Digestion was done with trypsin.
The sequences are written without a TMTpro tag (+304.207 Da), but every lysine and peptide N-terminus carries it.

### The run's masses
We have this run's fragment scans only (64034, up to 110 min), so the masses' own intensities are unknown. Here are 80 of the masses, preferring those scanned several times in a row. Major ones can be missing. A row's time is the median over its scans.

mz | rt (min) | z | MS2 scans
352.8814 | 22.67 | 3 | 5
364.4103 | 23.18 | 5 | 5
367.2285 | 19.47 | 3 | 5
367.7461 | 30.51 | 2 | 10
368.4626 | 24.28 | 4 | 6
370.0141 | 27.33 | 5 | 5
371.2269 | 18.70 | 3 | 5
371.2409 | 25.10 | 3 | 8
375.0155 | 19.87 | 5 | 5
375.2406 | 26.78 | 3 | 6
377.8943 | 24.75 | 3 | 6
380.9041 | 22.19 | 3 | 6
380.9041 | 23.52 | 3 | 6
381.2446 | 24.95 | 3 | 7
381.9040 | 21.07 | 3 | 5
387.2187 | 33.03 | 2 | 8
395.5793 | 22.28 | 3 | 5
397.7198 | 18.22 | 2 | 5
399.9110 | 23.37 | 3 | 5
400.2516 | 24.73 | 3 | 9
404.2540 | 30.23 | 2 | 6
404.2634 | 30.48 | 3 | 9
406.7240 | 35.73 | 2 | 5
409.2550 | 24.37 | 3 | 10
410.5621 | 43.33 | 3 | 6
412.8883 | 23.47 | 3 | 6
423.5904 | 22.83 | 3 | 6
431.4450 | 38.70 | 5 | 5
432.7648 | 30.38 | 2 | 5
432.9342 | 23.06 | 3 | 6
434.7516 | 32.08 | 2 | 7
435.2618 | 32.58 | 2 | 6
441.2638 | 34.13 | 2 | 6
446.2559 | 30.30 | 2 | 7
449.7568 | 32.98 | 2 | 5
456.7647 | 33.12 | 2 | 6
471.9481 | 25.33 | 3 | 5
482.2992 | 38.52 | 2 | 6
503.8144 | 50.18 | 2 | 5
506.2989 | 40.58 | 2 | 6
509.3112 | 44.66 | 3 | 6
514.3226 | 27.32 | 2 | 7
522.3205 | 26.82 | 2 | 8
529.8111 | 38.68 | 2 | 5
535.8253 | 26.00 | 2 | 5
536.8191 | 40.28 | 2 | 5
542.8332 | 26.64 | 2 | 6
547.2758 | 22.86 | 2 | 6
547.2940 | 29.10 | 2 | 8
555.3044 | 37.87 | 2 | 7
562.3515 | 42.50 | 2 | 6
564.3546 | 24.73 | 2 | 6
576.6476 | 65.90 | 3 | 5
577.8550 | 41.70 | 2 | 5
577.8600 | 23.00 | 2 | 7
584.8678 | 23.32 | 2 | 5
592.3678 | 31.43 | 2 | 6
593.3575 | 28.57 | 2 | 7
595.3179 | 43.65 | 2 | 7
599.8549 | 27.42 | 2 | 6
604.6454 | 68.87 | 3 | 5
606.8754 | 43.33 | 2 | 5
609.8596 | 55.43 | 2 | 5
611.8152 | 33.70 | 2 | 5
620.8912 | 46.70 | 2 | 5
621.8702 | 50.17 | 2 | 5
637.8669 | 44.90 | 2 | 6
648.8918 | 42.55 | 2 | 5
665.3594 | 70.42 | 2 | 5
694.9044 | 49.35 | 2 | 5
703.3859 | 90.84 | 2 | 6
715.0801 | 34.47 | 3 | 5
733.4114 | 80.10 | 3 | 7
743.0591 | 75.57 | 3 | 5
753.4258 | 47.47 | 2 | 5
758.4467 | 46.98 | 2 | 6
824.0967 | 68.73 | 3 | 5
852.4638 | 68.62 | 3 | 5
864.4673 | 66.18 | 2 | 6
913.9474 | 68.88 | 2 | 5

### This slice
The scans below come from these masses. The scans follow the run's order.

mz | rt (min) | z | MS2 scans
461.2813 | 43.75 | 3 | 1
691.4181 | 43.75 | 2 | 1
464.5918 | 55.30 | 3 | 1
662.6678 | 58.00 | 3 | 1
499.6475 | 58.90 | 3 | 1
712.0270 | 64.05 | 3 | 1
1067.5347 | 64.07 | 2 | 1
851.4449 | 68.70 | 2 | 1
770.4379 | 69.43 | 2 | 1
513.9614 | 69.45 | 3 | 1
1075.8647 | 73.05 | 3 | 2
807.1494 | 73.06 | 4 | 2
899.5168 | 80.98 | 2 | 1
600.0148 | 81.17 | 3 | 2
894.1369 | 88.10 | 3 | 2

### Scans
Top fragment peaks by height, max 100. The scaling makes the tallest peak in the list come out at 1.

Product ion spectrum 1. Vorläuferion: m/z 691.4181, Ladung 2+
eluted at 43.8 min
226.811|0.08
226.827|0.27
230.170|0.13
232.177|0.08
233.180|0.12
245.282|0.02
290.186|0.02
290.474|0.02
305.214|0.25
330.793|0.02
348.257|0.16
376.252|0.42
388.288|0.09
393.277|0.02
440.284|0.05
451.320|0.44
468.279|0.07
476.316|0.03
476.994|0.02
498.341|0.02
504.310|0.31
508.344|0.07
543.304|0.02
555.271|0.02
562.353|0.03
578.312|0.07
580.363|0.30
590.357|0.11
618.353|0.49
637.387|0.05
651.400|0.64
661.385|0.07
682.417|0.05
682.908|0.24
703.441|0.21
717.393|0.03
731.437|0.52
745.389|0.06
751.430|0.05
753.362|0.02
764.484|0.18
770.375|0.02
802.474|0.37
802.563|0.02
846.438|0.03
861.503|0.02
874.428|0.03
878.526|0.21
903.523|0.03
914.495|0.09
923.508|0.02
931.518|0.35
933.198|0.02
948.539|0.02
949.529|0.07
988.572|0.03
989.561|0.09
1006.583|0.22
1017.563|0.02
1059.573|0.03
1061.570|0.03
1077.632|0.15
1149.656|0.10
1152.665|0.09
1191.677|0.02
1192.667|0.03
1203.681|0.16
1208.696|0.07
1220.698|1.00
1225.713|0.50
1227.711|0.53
Peptide candidates:
1. AQNIAEK (confidence 50%)
2. AQNLAEK (confidence 50%)
The sequence fits with Ile and with Leu.
Ion assignments, taking the likeliest candidate: 451.320 is y1, 580.363 is y2, 651.400 is y3, 764.484 is y4, 878.526 is y5, 1006.583 is y6, 376.252 is b1, 504.310 is b2, 618.353 is b3, 731.437 is b4, 802.474 is b5, 931.518 is b6, 562.353 is y2-H2O, 861.503 is y5-NH3, 988.572 is y6-H2O, 989.561 is y6-NH3, 914.495 is b6-NH3, 348.257 is a1, 476.316 is a2, 590.357 is a3, 703.441 is a4, 903.523 is a6, 682.417 is prec-H2O++, 682.908 is prec-NH3++, 305.214 is whole tag

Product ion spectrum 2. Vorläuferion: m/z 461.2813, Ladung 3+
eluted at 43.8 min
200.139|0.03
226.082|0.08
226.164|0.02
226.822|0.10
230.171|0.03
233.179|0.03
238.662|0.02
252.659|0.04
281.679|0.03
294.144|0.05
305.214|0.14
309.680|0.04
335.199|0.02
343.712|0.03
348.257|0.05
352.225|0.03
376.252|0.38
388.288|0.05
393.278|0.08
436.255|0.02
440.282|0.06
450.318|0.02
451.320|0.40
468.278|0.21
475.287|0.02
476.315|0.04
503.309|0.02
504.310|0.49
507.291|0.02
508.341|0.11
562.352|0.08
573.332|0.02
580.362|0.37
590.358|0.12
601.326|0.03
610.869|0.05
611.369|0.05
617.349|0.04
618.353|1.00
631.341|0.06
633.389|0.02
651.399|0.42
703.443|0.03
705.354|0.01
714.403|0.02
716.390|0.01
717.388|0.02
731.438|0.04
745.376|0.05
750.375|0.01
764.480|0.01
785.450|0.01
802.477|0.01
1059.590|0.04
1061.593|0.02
Peptide candidates:
1. AQNIAEK (confidence 50%)
2. AQNLAEK (confidence 50%)
The sequence fits with Ile and with Leu.
Ion assignments, taking the likeliest candidate: 451.320 is y1, 226.164 is y1++, 580.362 is y2, 651.399 is y3, 764.480 is y4, 376.252 is b1, 504.310 is b2, 618.353 is b3, 731.438 is b4, 802.477 is b5, 562.352 is y2-H2O, 281.679 is y2-H2O++, 633.389 is y3-H2O, 601.326 is b3-NH3, 785.450 is b5-NH3, 348.257 is a1, 476.315 is a2, 590.358 is a3, 703.443 is a4, 305.214 is whole tag

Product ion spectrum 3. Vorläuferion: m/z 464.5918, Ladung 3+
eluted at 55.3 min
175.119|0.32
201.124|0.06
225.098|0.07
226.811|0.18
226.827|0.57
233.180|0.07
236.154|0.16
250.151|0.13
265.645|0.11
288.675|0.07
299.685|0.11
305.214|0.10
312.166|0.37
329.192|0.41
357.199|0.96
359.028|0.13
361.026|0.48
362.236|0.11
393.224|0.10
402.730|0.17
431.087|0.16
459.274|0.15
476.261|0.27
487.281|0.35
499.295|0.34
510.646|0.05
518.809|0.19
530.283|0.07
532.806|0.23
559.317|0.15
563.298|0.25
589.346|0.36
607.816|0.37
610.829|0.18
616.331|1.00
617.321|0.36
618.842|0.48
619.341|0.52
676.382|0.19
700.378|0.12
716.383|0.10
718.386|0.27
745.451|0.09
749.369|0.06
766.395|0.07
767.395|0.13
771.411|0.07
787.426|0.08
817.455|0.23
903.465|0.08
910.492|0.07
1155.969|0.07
Peptide candidates:
1. EELVSHFAR (confidence 90%)
Ion assignments: 175.119 is y1, 393.224 is y3, 530.283 is y4, 265.645 is y4++, 617.321 is y5, 716.383 is y6, 563.298 is b2, 676.382 is b3, 305.214 is whole tag
Likely co-fragmented peptide: DRVELFPGR [z=3] - 329.192 is y3, 476.261 is y4, 589.346 is y5, 718.386 is y6, 817.455 is y7

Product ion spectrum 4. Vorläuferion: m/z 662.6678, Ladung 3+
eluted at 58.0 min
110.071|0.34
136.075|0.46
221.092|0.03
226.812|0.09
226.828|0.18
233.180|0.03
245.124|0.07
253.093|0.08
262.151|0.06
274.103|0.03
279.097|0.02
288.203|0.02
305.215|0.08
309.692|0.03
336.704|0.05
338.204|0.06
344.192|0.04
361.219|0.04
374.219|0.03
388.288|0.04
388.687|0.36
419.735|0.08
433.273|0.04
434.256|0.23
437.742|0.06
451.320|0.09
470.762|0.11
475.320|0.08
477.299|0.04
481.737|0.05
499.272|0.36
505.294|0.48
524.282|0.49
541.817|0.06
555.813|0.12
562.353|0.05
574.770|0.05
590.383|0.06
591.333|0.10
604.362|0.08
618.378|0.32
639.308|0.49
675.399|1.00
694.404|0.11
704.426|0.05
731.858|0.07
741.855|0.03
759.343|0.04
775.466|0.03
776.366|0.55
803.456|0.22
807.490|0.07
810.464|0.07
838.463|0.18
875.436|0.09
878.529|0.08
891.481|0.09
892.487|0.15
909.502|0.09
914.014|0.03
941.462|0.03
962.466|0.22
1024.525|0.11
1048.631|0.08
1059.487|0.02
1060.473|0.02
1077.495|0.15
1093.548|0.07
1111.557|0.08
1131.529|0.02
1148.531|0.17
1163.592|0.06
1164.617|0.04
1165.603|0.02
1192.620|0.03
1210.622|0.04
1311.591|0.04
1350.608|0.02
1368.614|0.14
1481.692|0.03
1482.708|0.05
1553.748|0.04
Peptide candidates:
1. EAIGYADSVHDYVSR (confidence 99%)
Ion assignments: 262.151 is y2, 361.219 is y3, 524.282 is y4, 639.308 is y5, 776.366 is y6, 388.687 is y6++, 875.436 is y7, 962.466 is y8, 481.737 is y8++, 1077.495 is y9, 1148.531 is y10, 574.770 is y10++, 1311.591 is y11, 1368.614 is y12, 1481.692 is y13, 434.256 is b1, 505.294 is b2, 618.378 is b3, 675.399 is b4, 838.463 is b5, 909.502 is b6, 1024.525 is b7, 1111.557 is b8, 1210.622 is b9, 731.858 is b11++, 245.124 is y2-NH3, 344.192 is y3-NH3, 759.343 is y6-NH3, 1059.487 is y9-H2O, 1060.473 is y9-NH3, 1350.608 is y12-H2O, 891.481 is b6-H2O, 1093.548 is b8-H2O, 1192.620 is b9-H2O, 477.299 is a2, 590.383 is a3, 810.464 is a5, 221.092 is int GY, 253.093 is int HD, 274.103 is int ADS, 279.097 is int DY, 110.071 is H immonium, 136.075 is Y immonium, 305.215 is whole tag, 1482.708 is y13 iso1
Likely co-fragmented peptide: DALAQHGIALNEK [z=3] - 451.320 is y1, 604.362 is b3, 694.404 is y3, 803.456 is b5, 807.490 is y4, 878.529 is y5, 1048.631 is y7

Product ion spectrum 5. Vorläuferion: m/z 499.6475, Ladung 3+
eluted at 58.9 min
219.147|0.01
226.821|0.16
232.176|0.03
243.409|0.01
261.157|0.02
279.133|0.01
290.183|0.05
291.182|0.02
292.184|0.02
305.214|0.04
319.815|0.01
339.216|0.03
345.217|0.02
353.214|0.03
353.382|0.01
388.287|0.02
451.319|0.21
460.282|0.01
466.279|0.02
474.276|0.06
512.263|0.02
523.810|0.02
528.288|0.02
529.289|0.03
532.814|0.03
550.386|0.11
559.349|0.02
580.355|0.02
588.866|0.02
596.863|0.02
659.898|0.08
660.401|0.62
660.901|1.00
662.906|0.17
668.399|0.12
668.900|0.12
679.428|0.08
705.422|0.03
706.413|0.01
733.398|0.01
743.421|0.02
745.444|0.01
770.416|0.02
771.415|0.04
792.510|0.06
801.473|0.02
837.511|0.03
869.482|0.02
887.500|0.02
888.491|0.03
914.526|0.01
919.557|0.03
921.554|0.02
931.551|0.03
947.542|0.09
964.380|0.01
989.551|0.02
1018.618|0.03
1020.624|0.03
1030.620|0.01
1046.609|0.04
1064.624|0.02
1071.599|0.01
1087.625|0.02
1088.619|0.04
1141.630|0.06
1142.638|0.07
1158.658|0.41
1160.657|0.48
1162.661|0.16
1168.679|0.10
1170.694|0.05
Peptide candidates: unknown

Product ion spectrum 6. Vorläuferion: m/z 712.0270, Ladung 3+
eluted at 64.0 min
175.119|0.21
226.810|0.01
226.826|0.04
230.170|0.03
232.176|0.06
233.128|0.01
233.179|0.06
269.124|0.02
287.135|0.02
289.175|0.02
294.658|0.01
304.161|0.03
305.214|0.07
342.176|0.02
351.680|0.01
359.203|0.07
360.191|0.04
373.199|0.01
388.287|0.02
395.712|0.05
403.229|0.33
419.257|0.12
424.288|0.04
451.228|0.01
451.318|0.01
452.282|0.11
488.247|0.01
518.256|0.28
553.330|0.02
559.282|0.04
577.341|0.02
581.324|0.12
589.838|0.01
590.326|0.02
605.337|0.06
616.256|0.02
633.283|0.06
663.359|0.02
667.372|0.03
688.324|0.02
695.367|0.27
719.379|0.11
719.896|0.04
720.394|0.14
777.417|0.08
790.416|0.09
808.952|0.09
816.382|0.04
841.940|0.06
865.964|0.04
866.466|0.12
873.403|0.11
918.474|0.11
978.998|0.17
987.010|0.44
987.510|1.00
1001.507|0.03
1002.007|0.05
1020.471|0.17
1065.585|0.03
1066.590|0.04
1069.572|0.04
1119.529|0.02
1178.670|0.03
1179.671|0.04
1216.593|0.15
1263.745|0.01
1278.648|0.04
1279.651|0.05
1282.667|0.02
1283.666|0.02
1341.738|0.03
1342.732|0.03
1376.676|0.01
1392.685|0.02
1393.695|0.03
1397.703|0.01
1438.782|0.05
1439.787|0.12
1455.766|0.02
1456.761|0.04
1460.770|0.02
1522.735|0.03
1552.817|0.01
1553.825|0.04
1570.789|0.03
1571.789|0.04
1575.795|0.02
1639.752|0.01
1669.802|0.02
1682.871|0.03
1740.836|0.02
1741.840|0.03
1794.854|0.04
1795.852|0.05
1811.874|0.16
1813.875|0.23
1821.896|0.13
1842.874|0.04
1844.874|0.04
Peptide candidates:
1. NWNAQPVFGGAEAEPSR (confidence 99%)
Ion assignments: 175.119 is y1, 359.203 is y3, 488.247 is y4, 559.282 is y5, 688.324 is y6, 816.382 is y8, 873.403 is y9, 1020.471 is y10, 1216.593 is y12, 419.257 is b1, 605.337 is b2, 719.379 is b3, 790.416 is b4, 918.474 is b5, 1575.795 is b12, 342.176 is y3-NH3, 577.341 is a2, 305.214 is whole tag

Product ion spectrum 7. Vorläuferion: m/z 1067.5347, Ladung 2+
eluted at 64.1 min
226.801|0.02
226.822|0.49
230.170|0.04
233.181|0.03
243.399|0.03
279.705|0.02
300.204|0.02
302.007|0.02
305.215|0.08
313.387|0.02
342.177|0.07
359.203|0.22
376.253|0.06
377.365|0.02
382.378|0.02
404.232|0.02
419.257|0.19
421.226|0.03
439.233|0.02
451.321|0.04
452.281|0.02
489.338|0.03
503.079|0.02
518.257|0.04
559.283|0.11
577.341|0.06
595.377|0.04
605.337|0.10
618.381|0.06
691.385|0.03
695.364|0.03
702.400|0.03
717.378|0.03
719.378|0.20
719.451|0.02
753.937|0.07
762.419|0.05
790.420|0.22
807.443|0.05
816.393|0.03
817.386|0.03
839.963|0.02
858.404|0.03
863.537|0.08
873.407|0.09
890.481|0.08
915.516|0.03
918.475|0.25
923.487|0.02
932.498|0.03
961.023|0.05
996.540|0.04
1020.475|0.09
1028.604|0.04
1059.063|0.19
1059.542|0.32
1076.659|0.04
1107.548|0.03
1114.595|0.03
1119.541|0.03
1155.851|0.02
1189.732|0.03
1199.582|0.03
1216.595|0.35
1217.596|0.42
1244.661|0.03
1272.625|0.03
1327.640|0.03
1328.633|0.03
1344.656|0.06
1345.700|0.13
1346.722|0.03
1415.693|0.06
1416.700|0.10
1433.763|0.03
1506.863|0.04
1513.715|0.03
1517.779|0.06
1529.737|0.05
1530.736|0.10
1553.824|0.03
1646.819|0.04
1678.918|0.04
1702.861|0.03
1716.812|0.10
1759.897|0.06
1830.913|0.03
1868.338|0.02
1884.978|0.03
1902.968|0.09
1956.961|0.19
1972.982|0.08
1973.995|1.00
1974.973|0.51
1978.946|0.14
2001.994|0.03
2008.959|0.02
Same neutral mass as scan 6, at another charge and at about the same time. Recurring here: scan 6's b4, b5, y3, y5, y8, y9, y10 and y12.
Peptide candidates:
1. NWNAQPVFGGAEAEPSR (confidence 99%)
Ion assignments: 359.203 is y3, 559.283 is y5, 816.393 is y8, 873.407 is y9, 1020.475 is y10, 1119.541 is y11, 1216.595 is y12, 1344.656 is y13, 1415.693 is y14, 1529.737 is y15, 858.404 is y16++, 419.257 is b1, 605.337 is b2, 719.378 is b3, 790.420 is b4, 918.475 is b5, 1114.595 is b7, 1646.819 is b13, 342.177 is y3-NH3, 1327.640 is y13-NH3, 577.341 is a2, 691.385 is a3, 762.419 is a4, 890.481 is a5, 305.215 is whole tag, 1217.596 is y12 iso1, 1328.633 is y13-NH3 iso1, 1416.700 is y14 iso1

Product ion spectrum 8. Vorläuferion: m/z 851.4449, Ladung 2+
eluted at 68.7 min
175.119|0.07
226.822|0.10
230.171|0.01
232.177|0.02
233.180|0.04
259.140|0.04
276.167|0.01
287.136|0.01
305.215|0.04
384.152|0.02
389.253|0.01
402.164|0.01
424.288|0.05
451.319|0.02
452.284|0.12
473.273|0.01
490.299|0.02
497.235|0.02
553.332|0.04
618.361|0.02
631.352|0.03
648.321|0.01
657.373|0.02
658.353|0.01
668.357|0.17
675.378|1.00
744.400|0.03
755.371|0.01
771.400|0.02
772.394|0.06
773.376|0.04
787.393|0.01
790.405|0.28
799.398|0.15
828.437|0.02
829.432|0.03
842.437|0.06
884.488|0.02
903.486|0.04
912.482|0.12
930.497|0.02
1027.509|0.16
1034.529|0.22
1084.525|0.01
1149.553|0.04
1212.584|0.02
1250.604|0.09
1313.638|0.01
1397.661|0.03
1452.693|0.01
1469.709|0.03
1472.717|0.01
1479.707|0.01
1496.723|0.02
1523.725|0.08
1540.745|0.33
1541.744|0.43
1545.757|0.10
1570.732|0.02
Peptide candidates:
1. FTDMIDGQTITR (confidence 99%)
Ion assignments: 175.119 is y1, 276.167 is y2, 389.253 is y3, 490.299 is y4, 618.361 is y5, 675.378 is y6, 790.405 is y7, 903.486 is y8, 1034.529 is y9, 1149.553 is y10, 1250.604 is y11, 452.284 is b1, 553.332 is b2, 668.357 is b3, 799.398 is b4, 912.482 is b5, 1027.509 is b6, 1084.525 is b7, 1212.584 is b8, 1313.638 is b9, 259.140 is y2-NH3, 473.273 is y4-NH3, 657.373 is y6-H2O, 658.353 is y6-NH3, 772.394 is y7-H2O, 773.376 is y7-NH3, 424.288 is a1, 771.400 is a4, 884.488 is a5, 842.437 is prec-H2O++, 287.136 is int GQT, 402.164 is int DGQT, 305.215 is whole tag

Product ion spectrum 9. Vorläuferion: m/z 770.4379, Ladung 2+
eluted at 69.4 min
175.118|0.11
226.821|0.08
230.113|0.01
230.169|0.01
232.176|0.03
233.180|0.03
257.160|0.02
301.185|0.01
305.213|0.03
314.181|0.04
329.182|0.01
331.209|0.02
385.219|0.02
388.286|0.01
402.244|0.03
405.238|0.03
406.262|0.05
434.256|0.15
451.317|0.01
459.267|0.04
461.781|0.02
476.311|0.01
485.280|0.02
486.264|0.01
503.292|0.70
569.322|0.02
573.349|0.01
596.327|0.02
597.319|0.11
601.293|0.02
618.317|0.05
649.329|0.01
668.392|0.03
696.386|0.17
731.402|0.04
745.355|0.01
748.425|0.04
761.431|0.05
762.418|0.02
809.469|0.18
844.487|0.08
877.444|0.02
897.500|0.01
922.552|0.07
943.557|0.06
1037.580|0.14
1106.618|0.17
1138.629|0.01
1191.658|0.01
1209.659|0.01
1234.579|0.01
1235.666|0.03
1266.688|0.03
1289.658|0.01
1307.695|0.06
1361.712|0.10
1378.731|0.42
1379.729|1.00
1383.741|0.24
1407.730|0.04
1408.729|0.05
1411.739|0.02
Peptide candidates:
1. EYVLIDTAGVR (confidence 99%)
Ion assignments: 175.118 is y1, 331.209 is y3, 402.244 is y4, 503.292 is y5, 618.317 is y6, 731.402 is y7, 844.487 is y8, 943.557 is y9, 1106.618 is y10, 434.256 is b1, 597.319 is b2, 696.386 is b3, 809.469 is b4, 922.552 is b5, 1037.580 is b6, 1138.629 is b7, 1209.659 is b8, 1266.688 is b9, 257.160 is y2-NH3, 314.181 is y3-NH3, 385.219 is y4-NH3, 485.280 is y5-H2O, 486.264 is y5-NH3, 601.293 is y6-NH3, 1191.658 is b8-H2O, 406.262 is a1, 569.322 is a2, 668.392 is a3, 761.431 is prec-H2O++, 230.113 is int TAG, 329.182 is int TAGV, 305.213 is whole tag

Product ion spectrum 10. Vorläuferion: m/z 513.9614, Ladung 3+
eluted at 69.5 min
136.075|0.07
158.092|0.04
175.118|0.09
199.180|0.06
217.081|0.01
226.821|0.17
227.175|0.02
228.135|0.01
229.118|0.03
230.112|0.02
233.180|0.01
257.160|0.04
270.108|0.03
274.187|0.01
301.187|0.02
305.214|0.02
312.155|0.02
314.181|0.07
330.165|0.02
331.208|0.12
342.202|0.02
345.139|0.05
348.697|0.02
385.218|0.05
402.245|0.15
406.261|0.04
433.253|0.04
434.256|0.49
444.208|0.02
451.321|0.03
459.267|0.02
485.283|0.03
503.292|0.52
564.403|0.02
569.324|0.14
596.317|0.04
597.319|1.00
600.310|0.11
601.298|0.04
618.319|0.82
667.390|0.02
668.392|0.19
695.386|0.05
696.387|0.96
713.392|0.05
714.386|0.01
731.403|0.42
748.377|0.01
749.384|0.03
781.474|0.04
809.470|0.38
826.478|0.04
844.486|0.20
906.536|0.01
The same neutral mass as scan 9, in a different charge state and at about the same time. Shared peaks include scan 9's b4, y1, y3, y4, y5, y6, y7 and y8.
Peptide candidates:
1. EYVLIDTAGVR (confidence 99%)
Ion assignments: 175.118 is y1, 274.187 is y2, 331.208 is y3, 402.245 is y4, 503.292 is y5, 618.319 is y6, 731.403 is y7, 844.486 is y8, 434.256 is b1, 597.319 is b2, 696.387 is b3, 809.470 is b4, 158.092 is y1-NH3, 257.160 is y2-NH3, 314.181 is y3-NH3, 385.218 is y4-NH3, 485.283 is y5-H2O, 600.310 is y6-H2O, 601.298 is y6-NH3, 713.392 is y7-H2O, 826.478 is y8-H2O, 406.261 is a1, 569.324 is a2, 668.392 is a3, 781.474 is a4, 199.180 is int LI-CO, 217.081 is int DT, 227.175 is int LI, 228.135 is int AGV, 229.118 is int ID, 230.112 is int TAG, 312.155 is int IDT-H2O, 330.165 is int IDT, 342.202 is int LID, 345.139 is int DTAG, 136.075 is Y immonium, 305.214 is whole tag

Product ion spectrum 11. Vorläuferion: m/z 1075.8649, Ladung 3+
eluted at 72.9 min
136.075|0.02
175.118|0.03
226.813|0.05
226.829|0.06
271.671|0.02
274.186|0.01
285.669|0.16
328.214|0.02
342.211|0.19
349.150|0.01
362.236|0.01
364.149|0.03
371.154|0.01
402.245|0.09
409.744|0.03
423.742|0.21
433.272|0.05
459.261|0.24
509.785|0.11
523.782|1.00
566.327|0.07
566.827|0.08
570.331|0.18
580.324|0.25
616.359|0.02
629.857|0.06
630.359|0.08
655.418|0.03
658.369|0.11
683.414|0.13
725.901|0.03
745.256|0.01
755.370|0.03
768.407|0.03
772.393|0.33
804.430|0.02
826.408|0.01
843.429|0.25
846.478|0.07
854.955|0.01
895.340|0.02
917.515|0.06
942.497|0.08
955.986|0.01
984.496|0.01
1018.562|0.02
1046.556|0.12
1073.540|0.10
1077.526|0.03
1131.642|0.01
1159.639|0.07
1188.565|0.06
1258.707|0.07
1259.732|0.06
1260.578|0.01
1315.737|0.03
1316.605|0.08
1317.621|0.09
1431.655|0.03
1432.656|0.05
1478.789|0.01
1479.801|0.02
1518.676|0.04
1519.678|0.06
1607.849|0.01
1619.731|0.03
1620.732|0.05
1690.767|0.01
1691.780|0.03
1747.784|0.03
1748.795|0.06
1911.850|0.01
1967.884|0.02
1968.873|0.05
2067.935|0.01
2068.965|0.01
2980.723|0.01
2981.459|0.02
Peptide candidates:
1. GAHIYAEIVGYGATSDGADMVAPSGEGAVR (confidence 99%)
Ion assignments: 175.118 is y1, 274.186 is y2, 402.245 is y4, 772.393 is y8, 843.429 is y9, 942.497 is y10, 1073.540 is y11, 1188.565 is y12, 1431.655 is y15, 1518.676 is y16, 1619.731 is y17, 1690.767 is y18, 1747.784 is y19, 1967.884 is y21, 362.236 is b1, 433.272 is b2, 570.331 is b3, 285.669 is b3++, 683.414 is b4, 342.211 is b4++, 846.478 is b5, 423.742 is b5++, 917.515 is b6, 459.261 is b6++, 1046.556 is b7, 523.782 is b7++, 1159.639 is b8, 580.324 is b8++, 1258.707 is b9, 629.857 is b9++, 1315.737 is b10, 658.369 is b10++, 1478.789 is b11, 768.407 is b12++, 755.370 is y8-NH3, 826.408 is y9-NH3, 655.418 is a4, 1018.562 is a7, 1131.642 is a8, 349.150 is int GYGA, 364.149 is int YAE, 371.154 is int PSGE, 136.075 is Y immonium, 630.359 is b9++ iso1, 1432.656 is y15 iso1, 1519.678 is y16 iso1, 1620.732 is y17 iso1, 1691.780 is y18 iso1, 1748.795 is y19 iso1

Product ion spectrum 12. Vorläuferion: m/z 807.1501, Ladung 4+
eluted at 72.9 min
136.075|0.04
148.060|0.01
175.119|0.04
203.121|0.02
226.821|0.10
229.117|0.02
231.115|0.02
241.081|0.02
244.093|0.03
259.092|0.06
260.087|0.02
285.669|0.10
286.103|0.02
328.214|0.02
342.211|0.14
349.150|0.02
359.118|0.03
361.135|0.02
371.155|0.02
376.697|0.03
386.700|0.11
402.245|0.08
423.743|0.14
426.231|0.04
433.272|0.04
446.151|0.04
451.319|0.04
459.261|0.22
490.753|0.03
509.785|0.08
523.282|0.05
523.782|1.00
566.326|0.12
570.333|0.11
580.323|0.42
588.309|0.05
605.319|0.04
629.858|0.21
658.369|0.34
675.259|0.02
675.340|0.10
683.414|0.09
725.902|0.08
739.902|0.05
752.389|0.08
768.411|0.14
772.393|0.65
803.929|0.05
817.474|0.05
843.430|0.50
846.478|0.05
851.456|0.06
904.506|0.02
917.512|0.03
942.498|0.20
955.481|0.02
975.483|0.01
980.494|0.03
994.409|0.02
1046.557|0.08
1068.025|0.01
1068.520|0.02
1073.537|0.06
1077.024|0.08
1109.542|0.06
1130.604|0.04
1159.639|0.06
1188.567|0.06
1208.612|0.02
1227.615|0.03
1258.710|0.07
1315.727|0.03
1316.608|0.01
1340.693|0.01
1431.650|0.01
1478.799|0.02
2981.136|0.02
The same neutral mass as scan 11, at another charge and at about the same time. Recurring here: scan 11's y1, y4, y8, y9, y10, y11, y12 and y15.
Peptide candidates:
1. GAHIYAEIVGYGATSDGADMVAPSGEGAVR (confidence 99%)
Ion assignments: 175.119 is y1, 402.245 is y4, 588.309 is y6, 675.340 is y7, 772.393 is y8, 386.700 is y8++, 843.430 is y9, 942.498 is y10, 1073.537 is y11, 1188.567 is y12, 1431.650 is y15, 433.272 is b2, 570.333 is b3, 285.669 is b3++, 683.414 is b4, 342.211 is b4++, 846.478 is b5, 423.743 is b5++, 917.512 is b6, 459.261 is b6++, 1046.557 is b7, 523.782 is b7++, 1159.639 is b8, 580.323 is b8++, 1258.710 is b9, 629.858 is b9++, 1315.727 is b10, 658.369 is b10++, 1478.799 is b11, 739.902 is b11++, 768.411 is b12++, 803.929 is b13++, 955.481 is b16++, 1077.024 is b19++, 1068.025 is b19-H2O++, 203.121 is int MV-CO, 231.115 is int MV, 244.093 is int DGA, 260.087 is int SDG, 349.150 is int GYGA, 359.118 is int DGAD, 361.135 is int TSDG, 371.155 is int PSGE, 136.075 is Y immonium, 1068.520 is b19-H2O++ iso1

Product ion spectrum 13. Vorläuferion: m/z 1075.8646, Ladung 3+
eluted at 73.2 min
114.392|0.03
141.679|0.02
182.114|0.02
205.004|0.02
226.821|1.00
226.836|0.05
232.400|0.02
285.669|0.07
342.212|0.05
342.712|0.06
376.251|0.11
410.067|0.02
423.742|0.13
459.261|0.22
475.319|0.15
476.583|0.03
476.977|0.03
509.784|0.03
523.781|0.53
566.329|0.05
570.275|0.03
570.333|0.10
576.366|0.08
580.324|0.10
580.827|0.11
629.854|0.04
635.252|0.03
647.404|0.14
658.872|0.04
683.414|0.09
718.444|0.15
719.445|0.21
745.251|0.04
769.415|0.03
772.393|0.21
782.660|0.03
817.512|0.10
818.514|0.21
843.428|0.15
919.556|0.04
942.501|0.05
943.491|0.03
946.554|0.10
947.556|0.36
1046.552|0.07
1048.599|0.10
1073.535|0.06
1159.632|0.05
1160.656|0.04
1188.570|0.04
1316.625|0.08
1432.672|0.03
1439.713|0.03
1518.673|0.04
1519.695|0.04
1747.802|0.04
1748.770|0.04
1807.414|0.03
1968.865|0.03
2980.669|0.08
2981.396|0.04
The same neutral mass as scan 12, in a different charge state and at about the same time. The peaks in common include scan 12's b8, b8++, b9++, y8, y9, y10, y11 and y12.
Peptide candidates:
1. GAHIYAEIVGYGATSDGADMVAPSGEGAVR (confidence 99%)
Ion assignments: 772.393 is y8, 843.428 is y9, 942.501 is y10, 1073.535 is y11, 1188.570 is y12, 1316.625 is y14, 1518.673 is y16, 1747.802 is y19, 1432.672 is y29++, 570.333 is b3, 285.669 is b3++, 683.414 is b4, 342.212 is b4++, 423.742 is b5++, 459.261 is b6++, 1046.552 is b7, 523.781 is b7++, 1159.632 is b8, 580.324 is b8++, 629.854 is b9++, 580.827 is b8++ iso1

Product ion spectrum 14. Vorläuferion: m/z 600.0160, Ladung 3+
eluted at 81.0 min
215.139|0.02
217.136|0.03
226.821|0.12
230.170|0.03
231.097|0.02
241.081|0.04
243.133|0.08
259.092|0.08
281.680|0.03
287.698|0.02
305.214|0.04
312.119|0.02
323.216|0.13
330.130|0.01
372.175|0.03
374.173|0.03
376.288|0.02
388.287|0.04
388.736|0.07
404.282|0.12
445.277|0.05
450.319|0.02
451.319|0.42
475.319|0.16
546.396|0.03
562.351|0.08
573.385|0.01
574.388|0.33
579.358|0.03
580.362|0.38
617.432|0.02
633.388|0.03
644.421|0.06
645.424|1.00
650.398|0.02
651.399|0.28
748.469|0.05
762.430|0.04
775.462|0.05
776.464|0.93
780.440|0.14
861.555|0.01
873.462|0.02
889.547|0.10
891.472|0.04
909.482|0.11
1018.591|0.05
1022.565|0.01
Peptide candidates:
1. VAVAMIEEAEK (confidence 99%)
Ion assignments: 451.319 is y1, 580.362 is y2, 651.399 is y3, 780.440 is y4, 909.482 is y5, 1022.565 is y6, 404.282 is b1, 475.319 is b2, 574.388 is b3, 645.424 is b4, 776.464 is b5, 889.547 is b6, 1018.591 is b7, 562.351 is y2-H2O, 281.680 is y2-H2O++, 633.388 is y3-H2O, 762.430 is y4-H2O, 891.472 is y5-H2O, 376.288 is a1, 546.396 is a3, 617.432 is a4, 748.469 is a5, 861.555 is a6, 215.139 is int IE-CO, 231.097 is int EE-CO, 241.081 is int EE-H2O, 243.133 is int IE, 259.092 is int EE, 312.119 is int EEA-H2O, 330.130 is int EEA, 372.175 is int IEE, 374.173 is int MIE, 305.214 is whole tag

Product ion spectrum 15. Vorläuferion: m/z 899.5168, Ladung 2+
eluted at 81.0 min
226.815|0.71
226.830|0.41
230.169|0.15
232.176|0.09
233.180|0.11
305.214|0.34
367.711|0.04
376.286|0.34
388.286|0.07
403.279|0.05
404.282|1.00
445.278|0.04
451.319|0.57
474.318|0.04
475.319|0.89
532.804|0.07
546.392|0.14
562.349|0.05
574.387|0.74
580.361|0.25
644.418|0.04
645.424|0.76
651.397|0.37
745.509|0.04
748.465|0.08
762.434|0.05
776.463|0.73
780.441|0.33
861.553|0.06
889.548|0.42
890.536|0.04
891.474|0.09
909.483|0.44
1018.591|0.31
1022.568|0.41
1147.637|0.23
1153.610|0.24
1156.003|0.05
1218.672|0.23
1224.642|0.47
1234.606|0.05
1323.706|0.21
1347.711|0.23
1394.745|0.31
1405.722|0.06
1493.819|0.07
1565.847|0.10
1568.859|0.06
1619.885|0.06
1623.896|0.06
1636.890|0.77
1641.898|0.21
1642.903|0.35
Same neutral mass as scan 14, at another charge and at about the same time. Recurring here: that scan's b6, b7, y1, y2, y3, y4, y5 and y6.
Peptide candidates:
1. VAVAMIEEAEK (confidence 99%)
Ion assignments: 451.319 is y1, 580.361 is y2, 651.397 is y3, 780.441 is y4, 909.483 is y5, 1022.568 is y6, 1153.610 is y7, 1224.642 is y8, 1323.706 is y9, 1394.745 is y10, 404.282 is b1, 475.319 is b2, 574.387 is b3, 645.424 is b4, 776.463 is b5, 889.548 is b6, 1018.591 is b7, 1147.637 is b8, 1218.672 is b9, 1347.711 is b10, 562.349 is y2-H2O, 762.434 is y4-H2O, 891.474 is y5-H2O, 376.286 is a1, 546.392 is a3, 748.465 is a5, 861.553 is a6, 305.214 is whole tag

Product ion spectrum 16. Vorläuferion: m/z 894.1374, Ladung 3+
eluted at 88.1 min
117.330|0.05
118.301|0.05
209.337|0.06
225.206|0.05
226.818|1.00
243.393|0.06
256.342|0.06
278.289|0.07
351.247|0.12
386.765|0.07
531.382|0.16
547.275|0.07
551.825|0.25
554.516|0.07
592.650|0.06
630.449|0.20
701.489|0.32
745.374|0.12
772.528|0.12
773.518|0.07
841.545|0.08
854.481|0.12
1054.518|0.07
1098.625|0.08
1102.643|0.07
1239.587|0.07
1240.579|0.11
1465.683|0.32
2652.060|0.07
Peptide candidates:
1. LLVAASNELPEADSSLEALYDR (confidence 90%)
Ion assignments: 1239.587 is y11, 1465.683 is y13, 531.382 is b2, 630.449 is b3, 701.489 is b4, 772.528 is b5, 1102.643 is b8, 841.545 is b6-H2O, 1240.579 is y11 iso1

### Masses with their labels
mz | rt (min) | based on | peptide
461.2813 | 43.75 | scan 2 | AQNIAEK (I or L uncertain)
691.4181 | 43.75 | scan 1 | AQNIAEK (I or L uncertain)
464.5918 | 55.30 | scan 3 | EELVSHFAR
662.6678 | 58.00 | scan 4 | EAIGYADSVHDYVSR
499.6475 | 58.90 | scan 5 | unassigned
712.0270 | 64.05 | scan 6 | NWNAQPVFGGAEAEPSR
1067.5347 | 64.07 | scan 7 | NWNAQPVFGGAEAEPSR
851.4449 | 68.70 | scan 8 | FTDMIDGQTITR
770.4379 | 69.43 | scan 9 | EYVLIDTAGVR
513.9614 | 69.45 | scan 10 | EYVLIDTAGVR
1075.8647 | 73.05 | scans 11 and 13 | GAHIYAEIVGYGATSDGADMVAPSGEGAVR
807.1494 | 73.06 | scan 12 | GAHIYAEIVGYGATSDGADMVAPSGEGAVR
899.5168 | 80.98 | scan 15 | VAVAMIEEAEK
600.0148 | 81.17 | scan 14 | VAVAMIEEAEK
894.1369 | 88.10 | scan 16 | LLVAASNELPEADSSLEALYDR